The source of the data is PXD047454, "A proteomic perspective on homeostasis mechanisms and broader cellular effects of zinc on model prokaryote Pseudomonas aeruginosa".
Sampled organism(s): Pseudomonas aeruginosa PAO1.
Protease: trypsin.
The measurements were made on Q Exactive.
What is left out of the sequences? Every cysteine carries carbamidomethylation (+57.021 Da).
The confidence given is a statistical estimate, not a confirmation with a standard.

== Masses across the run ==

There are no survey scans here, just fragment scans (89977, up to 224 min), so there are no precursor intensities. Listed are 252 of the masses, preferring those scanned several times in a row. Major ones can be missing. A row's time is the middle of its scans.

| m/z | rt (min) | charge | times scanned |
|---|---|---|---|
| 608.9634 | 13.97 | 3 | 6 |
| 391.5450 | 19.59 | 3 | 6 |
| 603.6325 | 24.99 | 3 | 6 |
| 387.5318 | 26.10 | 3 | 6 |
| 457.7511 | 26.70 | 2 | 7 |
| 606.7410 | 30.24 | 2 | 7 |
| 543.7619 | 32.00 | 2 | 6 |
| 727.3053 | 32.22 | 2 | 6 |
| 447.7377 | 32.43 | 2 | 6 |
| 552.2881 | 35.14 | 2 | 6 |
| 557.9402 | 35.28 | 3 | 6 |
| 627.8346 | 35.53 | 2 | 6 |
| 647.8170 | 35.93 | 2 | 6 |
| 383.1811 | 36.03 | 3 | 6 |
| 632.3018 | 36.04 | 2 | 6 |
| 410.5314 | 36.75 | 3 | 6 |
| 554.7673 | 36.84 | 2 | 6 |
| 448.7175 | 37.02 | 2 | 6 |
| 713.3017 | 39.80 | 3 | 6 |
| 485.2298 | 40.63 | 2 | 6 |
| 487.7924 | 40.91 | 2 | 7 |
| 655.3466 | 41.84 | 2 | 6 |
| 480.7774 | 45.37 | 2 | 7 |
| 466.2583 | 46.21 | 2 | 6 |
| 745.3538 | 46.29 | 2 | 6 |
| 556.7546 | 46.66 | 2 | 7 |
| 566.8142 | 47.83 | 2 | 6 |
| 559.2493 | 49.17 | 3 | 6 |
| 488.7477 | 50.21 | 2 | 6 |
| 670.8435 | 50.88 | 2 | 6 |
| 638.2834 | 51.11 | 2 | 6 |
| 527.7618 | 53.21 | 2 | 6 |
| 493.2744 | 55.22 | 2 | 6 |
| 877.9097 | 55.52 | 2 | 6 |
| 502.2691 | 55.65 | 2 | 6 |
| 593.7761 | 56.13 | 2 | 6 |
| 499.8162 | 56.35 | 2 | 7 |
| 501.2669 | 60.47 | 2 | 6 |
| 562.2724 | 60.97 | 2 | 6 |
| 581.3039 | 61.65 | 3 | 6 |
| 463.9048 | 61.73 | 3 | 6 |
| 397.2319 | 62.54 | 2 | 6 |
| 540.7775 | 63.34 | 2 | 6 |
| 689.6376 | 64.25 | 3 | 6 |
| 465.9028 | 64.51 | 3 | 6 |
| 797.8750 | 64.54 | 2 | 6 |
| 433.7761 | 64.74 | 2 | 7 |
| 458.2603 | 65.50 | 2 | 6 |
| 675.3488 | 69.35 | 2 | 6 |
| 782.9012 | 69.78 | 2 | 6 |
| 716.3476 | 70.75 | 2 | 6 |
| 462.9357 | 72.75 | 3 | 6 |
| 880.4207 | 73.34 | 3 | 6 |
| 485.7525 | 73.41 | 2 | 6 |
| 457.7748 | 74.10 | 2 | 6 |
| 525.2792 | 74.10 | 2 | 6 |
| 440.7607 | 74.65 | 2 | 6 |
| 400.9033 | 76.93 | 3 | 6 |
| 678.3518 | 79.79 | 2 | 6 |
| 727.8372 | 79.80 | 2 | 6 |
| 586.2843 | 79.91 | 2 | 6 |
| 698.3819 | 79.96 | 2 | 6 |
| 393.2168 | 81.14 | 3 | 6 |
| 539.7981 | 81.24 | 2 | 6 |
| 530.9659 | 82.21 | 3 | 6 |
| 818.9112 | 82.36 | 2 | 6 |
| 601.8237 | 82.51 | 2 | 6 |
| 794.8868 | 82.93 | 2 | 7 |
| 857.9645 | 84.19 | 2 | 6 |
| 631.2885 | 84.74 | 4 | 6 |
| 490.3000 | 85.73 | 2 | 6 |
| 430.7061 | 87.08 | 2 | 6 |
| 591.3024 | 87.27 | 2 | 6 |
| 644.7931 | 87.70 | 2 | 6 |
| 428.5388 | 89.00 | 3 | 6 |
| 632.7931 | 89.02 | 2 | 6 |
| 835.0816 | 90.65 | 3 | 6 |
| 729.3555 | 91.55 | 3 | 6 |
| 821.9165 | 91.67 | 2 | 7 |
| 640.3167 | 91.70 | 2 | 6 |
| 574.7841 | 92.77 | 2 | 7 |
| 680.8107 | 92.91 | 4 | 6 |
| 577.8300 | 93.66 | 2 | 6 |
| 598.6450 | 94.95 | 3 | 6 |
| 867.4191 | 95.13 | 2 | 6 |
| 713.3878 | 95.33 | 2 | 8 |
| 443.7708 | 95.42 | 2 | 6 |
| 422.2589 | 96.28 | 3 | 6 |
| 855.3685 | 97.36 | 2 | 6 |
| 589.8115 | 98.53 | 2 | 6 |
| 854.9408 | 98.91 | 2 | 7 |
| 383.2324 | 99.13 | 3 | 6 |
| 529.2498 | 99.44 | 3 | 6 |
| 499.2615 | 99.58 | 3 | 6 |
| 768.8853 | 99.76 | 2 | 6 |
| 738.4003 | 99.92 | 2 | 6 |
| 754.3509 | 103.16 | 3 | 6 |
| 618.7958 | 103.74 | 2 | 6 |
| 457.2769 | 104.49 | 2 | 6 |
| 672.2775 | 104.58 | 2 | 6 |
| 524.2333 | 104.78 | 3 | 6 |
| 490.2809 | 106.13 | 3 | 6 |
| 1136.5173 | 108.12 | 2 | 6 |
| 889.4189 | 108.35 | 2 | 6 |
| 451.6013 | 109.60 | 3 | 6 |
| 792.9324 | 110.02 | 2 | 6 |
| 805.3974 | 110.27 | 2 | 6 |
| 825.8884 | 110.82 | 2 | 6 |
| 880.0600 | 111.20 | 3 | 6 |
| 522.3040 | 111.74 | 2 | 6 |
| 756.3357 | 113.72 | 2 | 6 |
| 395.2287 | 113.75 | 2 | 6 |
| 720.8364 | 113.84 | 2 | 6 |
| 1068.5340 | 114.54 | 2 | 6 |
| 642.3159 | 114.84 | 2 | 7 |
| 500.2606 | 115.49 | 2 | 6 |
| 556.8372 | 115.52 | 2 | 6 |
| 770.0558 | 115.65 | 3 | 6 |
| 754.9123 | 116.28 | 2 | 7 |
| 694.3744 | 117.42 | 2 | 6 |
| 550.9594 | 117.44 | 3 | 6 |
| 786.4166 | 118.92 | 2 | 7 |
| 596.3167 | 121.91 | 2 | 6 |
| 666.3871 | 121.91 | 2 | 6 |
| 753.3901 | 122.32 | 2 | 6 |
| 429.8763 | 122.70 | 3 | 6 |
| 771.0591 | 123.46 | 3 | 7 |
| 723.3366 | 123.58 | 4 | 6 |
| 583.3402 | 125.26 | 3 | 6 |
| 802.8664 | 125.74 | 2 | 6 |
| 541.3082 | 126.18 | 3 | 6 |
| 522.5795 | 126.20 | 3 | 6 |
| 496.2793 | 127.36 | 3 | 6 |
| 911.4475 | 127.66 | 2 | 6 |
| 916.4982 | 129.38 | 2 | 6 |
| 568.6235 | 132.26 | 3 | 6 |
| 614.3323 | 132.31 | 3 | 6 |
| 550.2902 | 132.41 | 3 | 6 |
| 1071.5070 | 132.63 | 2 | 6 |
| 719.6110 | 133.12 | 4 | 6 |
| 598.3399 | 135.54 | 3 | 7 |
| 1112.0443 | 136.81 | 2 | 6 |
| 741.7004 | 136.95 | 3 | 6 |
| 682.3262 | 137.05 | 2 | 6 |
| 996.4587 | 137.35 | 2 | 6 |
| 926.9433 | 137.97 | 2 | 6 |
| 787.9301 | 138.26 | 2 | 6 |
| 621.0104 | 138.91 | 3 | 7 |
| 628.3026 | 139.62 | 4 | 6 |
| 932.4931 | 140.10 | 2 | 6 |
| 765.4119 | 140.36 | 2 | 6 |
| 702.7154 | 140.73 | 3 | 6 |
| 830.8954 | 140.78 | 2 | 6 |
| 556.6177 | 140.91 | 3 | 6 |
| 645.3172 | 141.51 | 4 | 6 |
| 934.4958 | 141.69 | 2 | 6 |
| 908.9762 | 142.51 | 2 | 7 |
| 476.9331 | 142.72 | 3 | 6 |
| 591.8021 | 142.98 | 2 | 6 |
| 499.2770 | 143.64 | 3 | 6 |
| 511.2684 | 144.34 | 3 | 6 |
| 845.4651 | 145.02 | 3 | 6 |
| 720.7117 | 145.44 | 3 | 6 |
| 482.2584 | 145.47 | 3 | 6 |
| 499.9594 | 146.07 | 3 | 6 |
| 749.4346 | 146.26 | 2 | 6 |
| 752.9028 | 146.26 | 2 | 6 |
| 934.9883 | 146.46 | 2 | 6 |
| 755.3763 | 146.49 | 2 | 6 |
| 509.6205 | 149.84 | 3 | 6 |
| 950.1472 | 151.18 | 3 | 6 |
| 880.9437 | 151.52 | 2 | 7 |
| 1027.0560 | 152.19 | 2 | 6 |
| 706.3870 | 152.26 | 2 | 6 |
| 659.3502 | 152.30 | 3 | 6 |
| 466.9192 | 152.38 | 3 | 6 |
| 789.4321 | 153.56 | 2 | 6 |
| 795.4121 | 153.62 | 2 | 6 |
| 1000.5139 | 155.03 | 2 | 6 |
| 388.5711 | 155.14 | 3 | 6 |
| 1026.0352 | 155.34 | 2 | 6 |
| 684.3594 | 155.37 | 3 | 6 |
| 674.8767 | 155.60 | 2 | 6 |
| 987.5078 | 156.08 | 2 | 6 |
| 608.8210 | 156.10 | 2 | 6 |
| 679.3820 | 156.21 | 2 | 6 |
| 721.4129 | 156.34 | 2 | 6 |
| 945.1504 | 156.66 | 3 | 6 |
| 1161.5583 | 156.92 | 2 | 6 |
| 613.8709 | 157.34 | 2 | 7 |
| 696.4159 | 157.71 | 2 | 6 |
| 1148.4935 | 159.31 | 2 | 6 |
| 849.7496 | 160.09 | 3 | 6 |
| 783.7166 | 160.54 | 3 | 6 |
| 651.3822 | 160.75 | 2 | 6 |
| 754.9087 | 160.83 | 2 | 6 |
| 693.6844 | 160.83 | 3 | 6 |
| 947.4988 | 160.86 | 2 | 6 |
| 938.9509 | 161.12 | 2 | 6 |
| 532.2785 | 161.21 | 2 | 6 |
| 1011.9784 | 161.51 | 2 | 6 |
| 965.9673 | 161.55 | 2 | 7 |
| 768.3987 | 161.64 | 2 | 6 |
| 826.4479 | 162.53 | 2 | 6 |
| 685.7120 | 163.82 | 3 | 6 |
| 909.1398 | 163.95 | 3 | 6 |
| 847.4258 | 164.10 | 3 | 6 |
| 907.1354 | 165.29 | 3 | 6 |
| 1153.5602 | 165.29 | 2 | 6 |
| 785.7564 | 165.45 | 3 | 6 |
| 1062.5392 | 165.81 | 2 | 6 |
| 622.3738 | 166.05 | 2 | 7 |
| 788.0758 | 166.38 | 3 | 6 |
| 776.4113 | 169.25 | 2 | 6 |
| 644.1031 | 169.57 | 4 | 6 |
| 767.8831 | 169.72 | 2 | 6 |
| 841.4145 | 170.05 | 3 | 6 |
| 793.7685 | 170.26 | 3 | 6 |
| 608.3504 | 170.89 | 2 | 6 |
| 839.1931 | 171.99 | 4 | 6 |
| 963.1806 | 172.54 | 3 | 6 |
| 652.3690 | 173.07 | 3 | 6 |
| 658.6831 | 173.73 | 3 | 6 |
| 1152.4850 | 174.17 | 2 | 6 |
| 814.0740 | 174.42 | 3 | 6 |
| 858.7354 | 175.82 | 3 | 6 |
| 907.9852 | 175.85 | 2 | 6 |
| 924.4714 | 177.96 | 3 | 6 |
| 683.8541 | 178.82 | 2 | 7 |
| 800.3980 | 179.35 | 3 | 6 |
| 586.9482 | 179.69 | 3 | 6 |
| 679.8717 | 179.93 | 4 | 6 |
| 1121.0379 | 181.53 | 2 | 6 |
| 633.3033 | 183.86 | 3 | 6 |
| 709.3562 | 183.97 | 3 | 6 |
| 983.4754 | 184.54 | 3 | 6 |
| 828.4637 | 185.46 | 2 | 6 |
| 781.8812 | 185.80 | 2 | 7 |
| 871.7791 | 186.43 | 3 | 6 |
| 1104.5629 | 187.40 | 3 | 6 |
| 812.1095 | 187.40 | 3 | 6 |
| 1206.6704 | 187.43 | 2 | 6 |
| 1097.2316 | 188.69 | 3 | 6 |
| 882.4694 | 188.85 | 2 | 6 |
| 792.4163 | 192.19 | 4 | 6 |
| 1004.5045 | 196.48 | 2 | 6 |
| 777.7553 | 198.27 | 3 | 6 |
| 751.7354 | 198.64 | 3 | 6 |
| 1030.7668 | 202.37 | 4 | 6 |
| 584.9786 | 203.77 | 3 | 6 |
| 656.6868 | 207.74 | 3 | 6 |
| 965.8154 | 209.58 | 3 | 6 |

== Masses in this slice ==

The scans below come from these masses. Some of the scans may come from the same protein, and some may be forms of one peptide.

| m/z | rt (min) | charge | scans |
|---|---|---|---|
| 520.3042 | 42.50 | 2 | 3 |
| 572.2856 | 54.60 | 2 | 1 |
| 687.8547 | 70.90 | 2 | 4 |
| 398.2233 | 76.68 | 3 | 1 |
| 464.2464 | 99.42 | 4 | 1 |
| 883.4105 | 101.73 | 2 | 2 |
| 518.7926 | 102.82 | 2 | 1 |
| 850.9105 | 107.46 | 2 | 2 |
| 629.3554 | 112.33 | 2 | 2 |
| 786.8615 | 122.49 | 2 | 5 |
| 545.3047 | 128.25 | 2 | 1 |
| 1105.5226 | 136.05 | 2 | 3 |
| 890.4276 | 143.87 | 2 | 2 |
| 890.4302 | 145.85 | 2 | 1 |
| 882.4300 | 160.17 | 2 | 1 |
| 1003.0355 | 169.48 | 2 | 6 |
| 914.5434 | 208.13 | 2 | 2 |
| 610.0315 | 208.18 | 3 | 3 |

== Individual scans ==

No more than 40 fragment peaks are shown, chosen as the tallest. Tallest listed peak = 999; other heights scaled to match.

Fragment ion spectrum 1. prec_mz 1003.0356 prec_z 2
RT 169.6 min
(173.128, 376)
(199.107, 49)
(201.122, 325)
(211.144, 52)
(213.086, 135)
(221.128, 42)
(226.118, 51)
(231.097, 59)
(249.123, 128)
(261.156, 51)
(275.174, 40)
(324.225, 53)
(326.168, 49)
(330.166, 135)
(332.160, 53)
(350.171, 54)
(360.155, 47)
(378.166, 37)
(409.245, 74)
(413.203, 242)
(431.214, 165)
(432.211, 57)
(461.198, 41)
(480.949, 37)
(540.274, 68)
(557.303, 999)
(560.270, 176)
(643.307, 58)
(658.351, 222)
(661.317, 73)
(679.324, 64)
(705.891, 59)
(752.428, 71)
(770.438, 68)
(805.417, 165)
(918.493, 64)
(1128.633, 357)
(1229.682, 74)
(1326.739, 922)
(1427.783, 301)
First choice: SIETFTPTPLLFTPGAANK, probability 99%
From: Iron-sulfur cluster insertion protein ErpA (erpA, Q9I5Q6)
Assigned peaks: y6 = 557.303; y13 = 1326.739; a2 = 173.128; y11 = 1128.633; b2 = 201.122; y14 = 1427.783; b4-H2O = 413.203; y7 = 658.351; b5-H2O = 560.270; b4 = 431.214; y8 = 805.417; b3 = 330.166; int(ET-H2O) = 213.086; int(TF) = 249.123; int(PTPL) = 409.245; y12 = 1229.682; b6-H2O = 661.317; y6-NH3 = 540.274; b6 = 679.324; y9 = 918.493; y14-NH3(2+) = 705.891; int(ET) = 231.097; int(TFT) = 350.171; int(PLL) = 324.225; int(TFT-H2O) = 332.160; int(PL) = 211.144; y2 = 261.156; int(PGA) = 226.118; int(TP) = 199.107; int(ETF-H2O) = 360.155; int(TF-CO) = 221.128; int(ETF) = 378.166

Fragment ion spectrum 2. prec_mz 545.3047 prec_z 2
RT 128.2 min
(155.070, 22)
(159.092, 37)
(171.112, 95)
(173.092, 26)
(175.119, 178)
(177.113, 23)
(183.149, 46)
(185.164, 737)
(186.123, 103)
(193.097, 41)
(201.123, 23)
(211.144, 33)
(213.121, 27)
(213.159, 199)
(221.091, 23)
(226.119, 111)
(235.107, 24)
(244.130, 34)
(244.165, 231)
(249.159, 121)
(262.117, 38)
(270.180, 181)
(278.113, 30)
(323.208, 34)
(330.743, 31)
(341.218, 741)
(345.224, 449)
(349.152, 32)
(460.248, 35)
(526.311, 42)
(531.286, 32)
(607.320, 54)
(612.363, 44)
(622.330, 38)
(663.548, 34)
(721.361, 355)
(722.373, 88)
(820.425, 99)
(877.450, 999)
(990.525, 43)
First choice: VIGVNFDGLR, probability 99%
From: Probable thioredoxin (PA0953, Q9I505)
Assigned peaks: y8 = 877.450; a2 = 185.164; y3 = 345.224; y6 = 721.361; b2 = 213.159; b3 = 270.180; y1 = 175.119; y7 = 820.425; int(IG) = 171.112; y5 = 607.320; y9 = 990.525; int(NF) = 262.117; y4 = 460.248

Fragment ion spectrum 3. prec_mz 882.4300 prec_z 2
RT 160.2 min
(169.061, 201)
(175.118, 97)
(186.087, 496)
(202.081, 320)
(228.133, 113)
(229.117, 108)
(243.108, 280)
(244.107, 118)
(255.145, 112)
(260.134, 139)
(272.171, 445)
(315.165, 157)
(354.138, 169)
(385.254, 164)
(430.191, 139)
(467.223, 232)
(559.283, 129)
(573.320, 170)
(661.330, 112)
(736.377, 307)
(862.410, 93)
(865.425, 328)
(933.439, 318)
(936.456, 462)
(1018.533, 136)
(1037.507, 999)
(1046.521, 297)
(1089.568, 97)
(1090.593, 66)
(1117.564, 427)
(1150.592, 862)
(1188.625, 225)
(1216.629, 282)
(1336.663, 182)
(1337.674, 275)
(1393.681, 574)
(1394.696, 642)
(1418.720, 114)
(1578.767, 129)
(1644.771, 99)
First choice: GQGQGWLTAEYGMLPR, probability 99%
From: Ribonuclease PH (rph, P50597)
Assigned peaks: y9 = 1037.507; y10 = 1150.592; y12 isotope = 1394.696; y12 = 1393.681; b2 = 186.087; y8 = 936.456; y2 = 272.171; y7 = 865.425; y6 = 736.377; b3 = 243.108; y11 isotope = 1337.674; b2-NH3 = 169.061; y11 = 1336.663; y5 = 573.320; b4-NH3 = 354.138; y3 = 385.254; y14 = 1578.767; int(GW) = 244.107; y2-NH3 = 255.145; y1 = 175.118
Another precursor seems to contribute: RDFIESNALAVSNLDV (2+, m/z 881.95): b5 = 661.330; b8 = 933.439; b9 = 1046.521; b10 = 1117.564; b11 = 1216.629

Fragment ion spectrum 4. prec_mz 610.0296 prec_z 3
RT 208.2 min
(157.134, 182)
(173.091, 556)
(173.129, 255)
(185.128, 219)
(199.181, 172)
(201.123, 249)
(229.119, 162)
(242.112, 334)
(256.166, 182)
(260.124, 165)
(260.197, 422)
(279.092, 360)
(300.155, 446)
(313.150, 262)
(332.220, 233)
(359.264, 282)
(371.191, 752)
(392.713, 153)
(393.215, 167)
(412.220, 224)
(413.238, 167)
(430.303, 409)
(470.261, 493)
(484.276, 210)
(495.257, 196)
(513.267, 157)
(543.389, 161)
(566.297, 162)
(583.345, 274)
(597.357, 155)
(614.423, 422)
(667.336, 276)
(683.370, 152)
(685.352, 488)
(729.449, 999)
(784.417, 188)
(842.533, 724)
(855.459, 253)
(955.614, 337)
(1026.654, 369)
First choice: TASITGATVALIDALAVLK, probability 99%
From: Ribonuclease PH (rph, P50597)
Assigned peaks: y7 = 729.449; int(DALA) = 371.191; y8 = 842.533; b2 = 173.091; b8-H2O = 685.352; int(IDA) = 300.155; y2 = 260.197; y6 = 614.423; y4 = 430.303; y10 = 1026.654; y9 = 955.614; b3-H2O = 242.112; y3 = 359.264; int(SI-CO) = 173.129; b10-H2O = 855.459; int(SI) = 201.123; int(AL) = 185.128; b9-H2O = 784.417; int(AL-CO) = 157.134; int(ALA) = 256.166; int(ALID) = 413.238; b3 = 260.124; int(ID) = 229.119; y5 = 543.389; b6-H2O = 513.267

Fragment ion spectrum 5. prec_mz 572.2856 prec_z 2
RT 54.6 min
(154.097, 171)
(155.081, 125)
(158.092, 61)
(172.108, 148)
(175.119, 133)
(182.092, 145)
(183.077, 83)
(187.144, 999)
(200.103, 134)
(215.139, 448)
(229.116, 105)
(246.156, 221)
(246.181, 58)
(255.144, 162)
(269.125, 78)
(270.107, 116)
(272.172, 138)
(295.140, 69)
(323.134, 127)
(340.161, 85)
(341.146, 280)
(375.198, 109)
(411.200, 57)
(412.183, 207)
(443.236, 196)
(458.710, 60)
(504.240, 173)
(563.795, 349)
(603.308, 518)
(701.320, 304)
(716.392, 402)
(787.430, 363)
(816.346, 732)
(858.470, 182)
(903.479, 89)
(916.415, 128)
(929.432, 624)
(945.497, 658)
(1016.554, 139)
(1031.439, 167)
First choice: TLIDEEGNPR, probability 99%
From: Iron-sulfur cluster insertion protein ErpA (erpA, Q9I5Q6)
Assigned peaks: a2 = 187.144; y7 = 816.346; y8 = 929.432; b2 = 215.139; y6 = 701.320; y4 = 443.236; y2-NH3 = 255.144; y2 = 272.172; y1 = 175.119; int(ID) = 229.116; int(GNP) = 269.125; y1-NH3 = 158.092
Another precursor seems to contribute: QASAAIVEEAR (2+, m/z 572.80): b2 = 200.103; y2 = 246.156; y3 = 375.198; y4 = 504.240; y5 = 603.308; y6 = 716.392; y7 = 787.430; y8 = 858.470; y9 = 945.497

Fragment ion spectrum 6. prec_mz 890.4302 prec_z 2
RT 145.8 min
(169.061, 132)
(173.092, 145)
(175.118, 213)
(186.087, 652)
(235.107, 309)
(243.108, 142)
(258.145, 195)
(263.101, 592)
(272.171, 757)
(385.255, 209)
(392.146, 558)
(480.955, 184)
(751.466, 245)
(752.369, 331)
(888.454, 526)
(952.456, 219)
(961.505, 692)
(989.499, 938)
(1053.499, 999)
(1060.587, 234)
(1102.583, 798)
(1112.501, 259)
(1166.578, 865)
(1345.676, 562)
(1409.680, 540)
Relative to scan 3, the neutral mass is about 16.00 Da heavier. Recurring here: scan 3's b2, b3, y1, y2 and y3. Shifted by that mass: scan 3's y6 to 752.369, y8 to 952.456, y9 to 1053.499, y10 to 1166.578, y12 to 1409.680.
First choice: GQGQGWLTAEYGM(+15.99)LPR, probability 99%
From: Ribonuclease PH (rph, P50597)
Assigned peaks: y9 = 1053.499; y9-CH4SO = 989.499; y10 = 1166.578; y10-CH4SO = 1102.583; y2 = 272.171; b2 = 186.087; y12 = 1409.680; y8-CH4SO = 888.454; y6 = 752.369; y8 = 952.456; y1 = 175.118; y3 = 385.255; int(TA) = 173.092; b3 = 243.108; b2-NH3 = 169.061

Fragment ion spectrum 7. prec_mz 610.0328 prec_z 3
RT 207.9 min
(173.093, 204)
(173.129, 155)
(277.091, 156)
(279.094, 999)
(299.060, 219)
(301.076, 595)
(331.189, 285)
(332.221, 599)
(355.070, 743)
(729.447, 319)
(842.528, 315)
Same precursor as scan 4 and at about the same time. Shared peaks include scan 4's b2, y7 and y8.
First choice: TASITGATVALIDALAVLK, probability 60%
From: Ribonuclease PH (rph, P50597), if the peptide is right
Assigned peaks: y7 = 729.447; y8 = 842.528; b2 = 173.093

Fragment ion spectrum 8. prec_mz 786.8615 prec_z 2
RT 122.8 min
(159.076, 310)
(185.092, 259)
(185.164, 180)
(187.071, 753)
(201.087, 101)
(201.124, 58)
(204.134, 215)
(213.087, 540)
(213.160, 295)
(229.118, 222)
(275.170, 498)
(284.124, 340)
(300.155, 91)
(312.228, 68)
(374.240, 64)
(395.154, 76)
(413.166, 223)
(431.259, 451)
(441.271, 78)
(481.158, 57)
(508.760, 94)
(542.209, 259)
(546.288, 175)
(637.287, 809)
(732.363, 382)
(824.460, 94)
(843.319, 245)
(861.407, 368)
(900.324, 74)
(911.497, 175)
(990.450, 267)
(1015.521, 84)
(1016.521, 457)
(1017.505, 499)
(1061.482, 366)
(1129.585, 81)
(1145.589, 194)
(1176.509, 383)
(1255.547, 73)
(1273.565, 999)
First choice: DALPDAEEWDGVAGK, probability 99%
From: Ferredoxin 1 (fdxA, Q9HY07)
Assigned peaks: y12 = 1273.565; y12(2+) = 637.287; b2 = 187.071; int(PD) = 213.087; y3 = 275.170; y5 = 431.259; y11 = 1176.509; y7 = 732.363; y8 = 861.407; y10 = 1061.482; int(PDA) = 284.124; a2 = 159.076; y9 = 990.450; int(PD-CO) = 185.092; int(PDAEE) = 542.209; int(PDAE) = 413.166; y2 = 204.134; y6 = 546.288; int(AE) = 201.087; b3 = 300.155; y12-H2O = 1255.547; y4 = 374.240

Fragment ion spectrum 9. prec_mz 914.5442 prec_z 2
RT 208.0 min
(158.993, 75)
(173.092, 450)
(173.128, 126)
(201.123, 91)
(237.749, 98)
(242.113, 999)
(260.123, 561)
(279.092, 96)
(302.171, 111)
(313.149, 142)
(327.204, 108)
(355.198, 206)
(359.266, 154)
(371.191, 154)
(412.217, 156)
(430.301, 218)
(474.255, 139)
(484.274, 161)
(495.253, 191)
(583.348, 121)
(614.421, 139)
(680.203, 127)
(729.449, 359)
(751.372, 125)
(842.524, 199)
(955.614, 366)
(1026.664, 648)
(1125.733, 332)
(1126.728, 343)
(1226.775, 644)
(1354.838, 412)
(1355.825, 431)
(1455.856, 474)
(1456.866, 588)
Same neutral mass as scan 4, in a different charge state and at about the same time. Shared peaks include scan 4's b3, y3, y4, y6, y7, y8, y9 and y10.
First choice: TASITGATVALIDALAVLK, probability 99%
From: Ribonuclease PH (rph, P50597)
Assigned peaks: b3-H2O = 242.113; y10 = 1026.664; y12 = 1226.775; y15 isotope = 1456.866; b3 = 260.123; y15 = 1455.856; b2 = 173.092; y14 = 1354.838; y9 = 955.614; y7 = 729.449; y11 isotope = 1126.728; y11 = 1125.733; y4 = 430.301; b4-H2O = 355.198; y8 = 842.524; int(DALA) = 371.191; y3 = 359.266; y6 = 614.421; b5 = 474.255; int(SI-CO) = 173.128; int(SIT) = 302.171; int(SI) = 201.123

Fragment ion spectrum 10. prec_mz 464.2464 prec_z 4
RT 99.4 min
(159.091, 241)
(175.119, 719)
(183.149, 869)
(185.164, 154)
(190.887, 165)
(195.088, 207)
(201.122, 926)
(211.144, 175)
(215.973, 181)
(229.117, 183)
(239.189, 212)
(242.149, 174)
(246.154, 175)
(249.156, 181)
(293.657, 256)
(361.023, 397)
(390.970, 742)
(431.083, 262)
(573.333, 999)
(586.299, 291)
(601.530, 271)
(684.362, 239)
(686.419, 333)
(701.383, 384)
First choice: no confident match

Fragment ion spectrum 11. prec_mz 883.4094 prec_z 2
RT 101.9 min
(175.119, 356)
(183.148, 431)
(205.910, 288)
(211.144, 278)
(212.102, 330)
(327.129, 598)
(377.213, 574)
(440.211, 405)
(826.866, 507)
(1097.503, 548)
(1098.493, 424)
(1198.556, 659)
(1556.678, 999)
First choice: LPNDQTGDCQLFTTR, probability 99%
From: D-amino acid dehydrogenase 1 (dadA1, Q9HTQ0)
Assigned peaks: y10 = 1198.556; int(PND) = 327.129; y3 = 377.213; y9 = 1097.503; y14(2+) = 826.866; a2 = 183.148; b4 = 440.211; y1 = 175.119; int(PN) = 212.102; b2 = 211.144

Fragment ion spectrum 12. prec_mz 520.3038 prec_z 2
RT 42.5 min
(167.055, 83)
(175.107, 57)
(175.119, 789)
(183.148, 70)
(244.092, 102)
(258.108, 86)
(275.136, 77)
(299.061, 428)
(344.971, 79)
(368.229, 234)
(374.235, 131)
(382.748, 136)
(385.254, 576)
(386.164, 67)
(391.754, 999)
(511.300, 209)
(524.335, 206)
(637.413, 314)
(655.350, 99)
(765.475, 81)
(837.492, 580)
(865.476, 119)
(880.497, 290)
First choice: AADQLRPIR, probability 98%
From: Ribonuclease PH (rph, P50597)
Assigned peaks: y6(2+) = 391.754; y1 = 175.119; a8 = 837.492; y3 = 385.254; y5-NH3 = 637.413; y7-NH3 = 880.497; y3-NH3 = 368.229; prec-H2O(2+) = 511.300; y4-NH3 = 524.335; b8 = 865.476; int(DQ) = 244.092; b6 = 655.350; b3 = 258.108; y6-NH3 = 765.475; b4 = 386.164

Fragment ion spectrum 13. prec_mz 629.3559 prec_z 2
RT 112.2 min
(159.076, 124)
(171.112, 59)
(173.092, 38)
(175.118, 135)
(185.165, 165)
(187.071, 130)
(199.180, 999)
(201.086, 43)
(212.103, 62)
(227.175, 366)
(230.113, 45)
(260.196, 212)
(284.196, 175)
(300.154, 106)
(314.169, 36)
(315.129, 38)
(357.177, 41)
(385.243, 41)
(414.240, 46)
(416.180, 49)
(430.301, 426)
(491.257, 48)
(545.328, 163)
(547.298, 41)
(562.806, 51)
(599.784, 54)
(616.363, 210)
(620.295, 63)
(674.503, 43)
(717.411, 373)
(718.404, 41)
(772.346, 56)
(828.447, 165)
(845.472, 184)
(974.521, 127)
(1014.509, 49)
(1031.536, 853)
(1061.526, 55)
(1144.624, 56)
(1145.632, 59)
First choice: LLGEQTADGILK, probability 99%
From: Probable thioredoxin (PA0953, Q9I505)
Assigned peaks: a2 = 199.180; y10 = 1031.536; y4 = 430.301; y7 = 717.411; b2 = 227.175; y2 = 260.196; y6 = 616.363; y8 = 845.472; b3 = 284.196; y8-NH3 = 828.447; y5 = 545.328; int(GE) = 187.071; y9 = 974.521; int(GE-CO) = 159.076; int(LGE) = 300.154; int(QT-H2O) = 212.103; y11 isotope = 1145.632; int(LG) = 171.112; y11 = 1144.624; int(GEQT) = 416.180; y10-NH3 = 1014.509; int(QT) = 230.113; int(ADGI) = 357.177; int(GEQ) = 315.129; int(TA) = 173.092

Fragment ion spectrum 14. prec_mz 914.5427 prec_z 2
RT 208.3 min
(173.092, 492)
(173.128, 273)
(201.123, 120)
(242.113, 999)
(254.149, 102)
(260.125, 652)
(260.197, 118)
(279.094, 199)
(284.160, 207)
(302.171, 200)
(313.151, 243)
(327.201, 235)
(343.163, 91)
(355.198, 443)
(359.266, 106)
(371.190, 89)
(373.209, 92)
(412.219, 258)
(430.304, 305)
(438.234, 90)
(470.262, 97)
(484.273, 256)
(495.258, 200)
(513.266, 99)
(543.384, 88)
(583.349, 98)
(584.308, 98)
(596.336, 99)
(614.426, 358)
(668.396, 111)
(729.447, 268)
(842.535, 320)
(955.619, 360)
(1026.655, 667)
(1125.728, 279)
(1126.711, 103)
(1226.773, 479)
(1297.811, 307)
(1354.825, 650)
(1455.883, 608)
The same precursor as scan 9 and at about the same time. Recurring here: that scan's y7, y8, y9, y10, y11, y12, y14 and y15.
First choice: TASITGATVALIDALAVLK, probability 99%
From: Ribonuclease PH (rph, P50597)
Assigned peaks: b3-H2O = 242.113; y10 = 1026.655; b3 = 260.125; y14 = 1354.825; y15 = 1455.883; b2 = 173.092; y12 = 1226.773; b4-H2O = 355.198; y9 = 955.619; y6 = 614.426; y8 = 842.535; y13 = 1297.811; y4 = 430.304; y11 = 1125.728; int(SI-CO) = 173.128; y7 = 729.447; int(SIT-H2O) = 284.160; int(SIT) = 302.171; int(SI) = 201.123; y2 = 260.197; y3 = 359.266; b6-H2O = 513.266; b7-H2O = 584.308; b4 = 373.209; int(DALA) = 371.190; y5 = 543.384

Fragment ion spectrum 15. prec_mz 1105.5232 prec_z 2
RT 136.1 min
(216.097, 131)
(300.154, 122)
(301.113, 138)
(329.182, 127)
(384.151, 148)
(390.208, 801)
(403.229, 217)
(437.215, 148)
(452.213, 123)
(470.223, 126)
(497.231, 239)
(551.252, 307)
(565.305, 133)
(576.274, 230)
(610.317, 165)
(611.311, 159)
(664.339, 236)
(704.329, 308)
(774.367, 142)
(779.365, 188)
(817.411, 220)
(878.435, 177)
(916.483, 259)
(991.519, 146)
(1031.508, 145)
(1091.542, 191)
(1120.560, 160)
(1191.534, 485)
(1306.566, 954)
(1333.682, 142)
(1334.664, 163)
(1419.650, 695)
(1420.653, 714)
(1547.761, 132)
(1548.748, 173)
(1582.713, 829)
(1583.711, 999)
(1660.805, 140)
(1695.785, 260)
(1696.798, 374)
First choice: LGENTLYIDCDVIQADGGTR, probability 99%
From: Ribonuclease PH (rph, P50597)
Assigned peaks: y14 isotope = 1583.711; y12 = 1306.566; y14 = 1582.713; y4 = 390.208; y13 isotope = 1420.653; y13 = 1419.650; y11 = 1191.534; y15 isotope = 1696.798; y7 = 704.329; y15 = 1695.785; y9 = 916.483; b5-H2O = 497.231; y6 = 576.274; y8 = 817.411; b6-H2O = 610.317; y10 = 1031.508; b7-NH3 = 774.367; int(GEN) = 301.113; int(NT) = 216.097; int(NTL) = 329.182; b3 = 300.154
Another precursor seems to contribute: LGEHNIDVLEGNEQFINAAK (2+, m/z 1106.06): y4 = 403.229; b4 = 437.215; b5 = 551.252; b6 = 664.339; b7 = 779.365; b8 = 878.435; b9 = 991.519; y10 = 1091.542; b10 = 1120.560; y14 = 1547.761

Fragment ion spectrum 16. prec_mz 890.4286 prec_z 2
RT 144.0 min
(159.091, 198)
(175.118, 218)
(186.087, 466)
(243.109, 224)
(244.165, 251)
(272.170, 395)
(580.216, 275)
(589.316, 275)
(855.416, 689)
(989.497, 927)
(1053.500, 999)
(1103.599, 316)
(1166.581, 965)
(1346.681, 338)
The same precursor as scan 6, but 2 min earlier. Shared peaks include scan 6's b2, b3, y1, y2, y9 and y10.
First choice: GQGQGWLTAEYGM(+15.99)LPR, probability 90%
From: Ribonuclease PH (rph, P50597)
Assigned peaks: y9 = 1053.500; y10 = 1166.581; y9-CH4SO = 989.497; b2 = 186.087; y2 = 272.170; y5 = 589.316; b3 = 243.109; y1 = 175.118; immonium W = 159.091

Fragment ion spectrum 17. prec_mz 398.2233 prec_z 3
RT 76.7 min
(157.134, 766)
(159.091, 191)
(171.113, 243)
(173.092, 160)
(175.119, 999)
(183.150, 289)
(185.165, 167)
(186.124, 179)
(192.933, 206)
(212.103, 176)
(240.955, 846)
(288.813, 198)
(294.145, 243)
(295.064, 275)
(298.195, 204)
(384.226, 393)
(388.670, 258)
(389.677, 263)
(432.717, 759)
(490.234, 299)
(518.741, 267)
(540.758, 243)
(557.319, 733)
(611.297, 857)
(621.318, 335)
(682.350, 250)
First choice: none found

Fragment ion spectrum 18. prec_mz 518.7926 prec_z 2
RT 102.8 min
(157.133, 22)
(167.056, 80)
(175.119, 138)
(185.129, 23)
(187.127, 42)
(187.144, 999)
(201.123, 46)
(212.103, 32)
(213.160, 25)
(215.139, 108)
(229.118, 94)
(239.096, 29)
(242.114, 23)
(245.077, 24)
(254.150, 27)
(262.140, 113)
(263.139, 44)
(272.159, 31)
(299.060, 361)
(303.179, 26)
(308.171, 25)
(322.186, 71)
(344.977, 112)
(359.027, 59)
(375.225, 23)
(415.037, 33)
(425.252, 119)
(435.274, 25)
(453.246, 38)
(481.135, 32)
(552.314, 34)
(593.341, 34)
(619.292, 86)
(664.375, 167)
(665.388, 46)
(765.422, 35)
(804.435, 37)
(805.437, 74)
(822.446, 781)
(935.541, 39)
First choice: TLGTTQLFR, probability 99%
From: D-amino acid dehydrogenase 1 (dadA1, Q9HTQ0)
Assigned peaks: a2 = 187.144; y7 = 822.446; y5 = 664.375; y1 = 175.119; b2 = 215.139; y2 = 322.186; y8 = 935.541; y7-H2O = 804.435; y6 = 765.422; b3 = 272.159; b3-H2O = 254.150; y3 = 435.274

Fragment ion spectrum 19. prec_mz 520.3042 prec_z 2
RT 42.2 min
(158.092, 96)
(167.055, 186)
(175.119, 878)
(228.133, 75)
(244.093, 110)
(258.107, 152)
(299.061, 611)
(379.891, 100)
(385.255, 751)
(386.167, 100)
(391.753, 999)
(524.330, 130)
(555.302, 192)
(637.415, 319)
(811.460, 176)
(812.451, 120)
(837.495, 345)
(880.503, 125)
Same precursor as scan 12 and at about the same time. Shared peaks include that scan's b3, b4, y1, y3 and y6(2+).
First choice: AADQLRPIR, probability 99%
From: Ribonuclease PH (rph, P50597)
Assigned peaks: y6(2+) = 391.753; y1 = 175.119; y3 = 385.255; y5-NH3 = 637.415; b3 = 258.107; y4-NH3 = 524.330; y7-NH3 = 880.503; int(DQ) = 244.093; b4 = 386.167; y1-NH3 = 158.092

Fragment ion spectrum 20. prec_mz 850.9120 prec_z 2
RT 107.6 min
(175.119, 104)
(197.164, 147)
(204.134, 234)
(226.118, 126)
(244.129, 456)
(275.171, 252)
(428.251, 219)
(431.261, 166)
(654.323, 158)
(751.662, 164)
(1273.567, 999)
Relative to scan 8, this peptide measures about 128.10 Da heavier. Recurring here: scan 8's y2, y3, y5 and y12. Shifted by that mass: scan 8's b3 to 428.251 (b4 here).
First choice: KDALPDAEEWDGVAGK, probability 90%
From: Ferredoxin 1 (fdxA, Q9HY07)
Assigned peaks: y12 = 1273.567; b2 = 244.129; y3 = 275.171; y2 = 204.134; b4 = 428.251; y5 = 431.261; b2-H2O = 226.118

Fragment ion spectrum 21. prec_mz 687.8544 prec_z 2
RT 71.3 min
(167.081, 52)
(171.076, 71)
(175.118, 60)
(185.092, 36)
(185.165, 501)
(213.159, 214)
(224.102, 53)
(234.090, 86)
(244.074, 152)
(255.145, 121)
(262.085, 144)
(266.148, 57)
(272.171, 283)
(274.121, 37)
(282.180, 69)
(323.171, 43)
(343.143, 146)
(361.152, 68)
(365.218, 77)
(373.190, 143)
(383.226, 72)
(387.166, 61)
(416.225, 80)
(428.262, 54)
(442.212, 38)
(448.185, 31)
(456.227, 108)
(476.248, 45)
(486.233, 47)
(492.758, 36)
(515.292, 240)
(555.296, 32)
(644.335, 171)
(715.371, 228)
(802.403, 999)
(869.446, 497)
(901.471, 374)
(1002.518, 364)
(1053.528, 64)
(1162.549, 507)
First choice: VICTVSAESGVPR, probability 99%
From: Ribonuclease PH (rph, P50597)
Assigned peaks: y8 = 802.403; y11 = 1162.549; a2 = 185.165; y9 = 901.471; y10 = 1002.518; y2 = 272.171; y5 = 515.292; y7 = 715.371; b2 = 213.159; y6 = 644.335; int(CT-H2O) = 244.074; int(CTV-H2O) = 343.143; int(CT) = 262.085; b3 = 373.190; y2-NH3 = 255.145; b4-H2O = 456.227; int(CT-CO) = 234.090; int(CTV) = 361.152; y1 = 175.118; y4 = 428.262; int(IC) = 274.121; y10-H2O(2+) = 492.758; b5-H2O = 555.296; int(CTVS) = 448.185

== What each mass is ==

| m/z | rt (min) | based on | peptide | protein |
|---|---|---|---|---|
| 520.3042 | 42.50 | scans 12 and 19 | AADQLRPIR | rph |
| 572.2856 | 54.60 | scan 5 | TLIDEEGNPR | erpA |
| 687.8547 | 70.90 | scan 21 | VICTVSAESGVPR | rph |
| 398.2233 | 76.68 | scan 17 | unknown | - |
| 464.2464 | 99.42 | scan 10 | unknown | - |
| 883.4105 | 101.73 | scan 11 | LPNDQTGDCQLFTTR | dadA1 |
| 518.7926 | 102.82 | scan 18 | TLGTTQLFR | dadA1 |
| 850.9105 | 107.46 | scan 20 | KDALPDAEEWDGVAGK | fdxA |
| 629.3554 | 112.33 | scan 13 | LLGEQTADGILK | Probable thioredoxin (Q9I505) |
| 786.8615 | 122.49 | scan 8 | DALPDAEEWDGVAGK | fdxA |
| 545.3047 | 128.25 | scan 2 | VIGVNFDGLR | Probable thioredoxin (Q9I505) |
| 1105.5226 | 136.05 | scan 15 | LGENTLYIDCDVIQADGGTR | rph |
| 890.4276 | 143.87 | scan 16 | GQGQGWLTAEYGM(+15.99)LPR | rph |
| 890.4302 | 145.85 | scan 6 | GQGQGWLTAEYGM(+15.99)LPR | rph |
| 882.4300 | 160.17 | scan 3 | GQGQGWLTAEYGMLPR | rph |
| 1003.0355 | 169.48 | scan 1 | SIETFTPTPLLFTPGAANK | erpA |
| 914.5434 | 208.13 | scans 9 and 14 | TASITGATVALIDALAVLK | rph |
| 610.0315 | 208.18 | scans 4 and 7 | TASITGATVALIDALAVLK | rph |

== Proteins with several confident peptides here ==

- Scans 1 and 5: 2 peptides of Iron-sulfur cluster insertion protein ErpA (erpA, Q9I5Q6). These scans cover residues 2-20 and 23-32 of its 116 residues.
- Scans 2 and 13: 2 peptides of Probable thioredoxin (PA0953, Q9I505). These scans cover residues 75-84 and 134-145 of its 154 residues.
- Scans 3, 4, 6, 9, 12, 14, 15, 16, 19 and 21: 5 peptides of Ribonuclease PH (rph, P50597). These scans cover residues 8-16, 38-50, 54-69 and 108-146 of its 239 residues. Scan 7 may belong here too.
- Scans 8 and 20: 2 peptides of Ferredoxin 1 (fdxA, Q9HY07). These scans cover residues 86-101 of its 107 residues.
- Scans 11 and 18: 2 peptides of D-amino acid dehydrogenase 1 (dadA1, Q9HTQ0). These scans cover residues 134-142 and 192-206 of its 432 residues.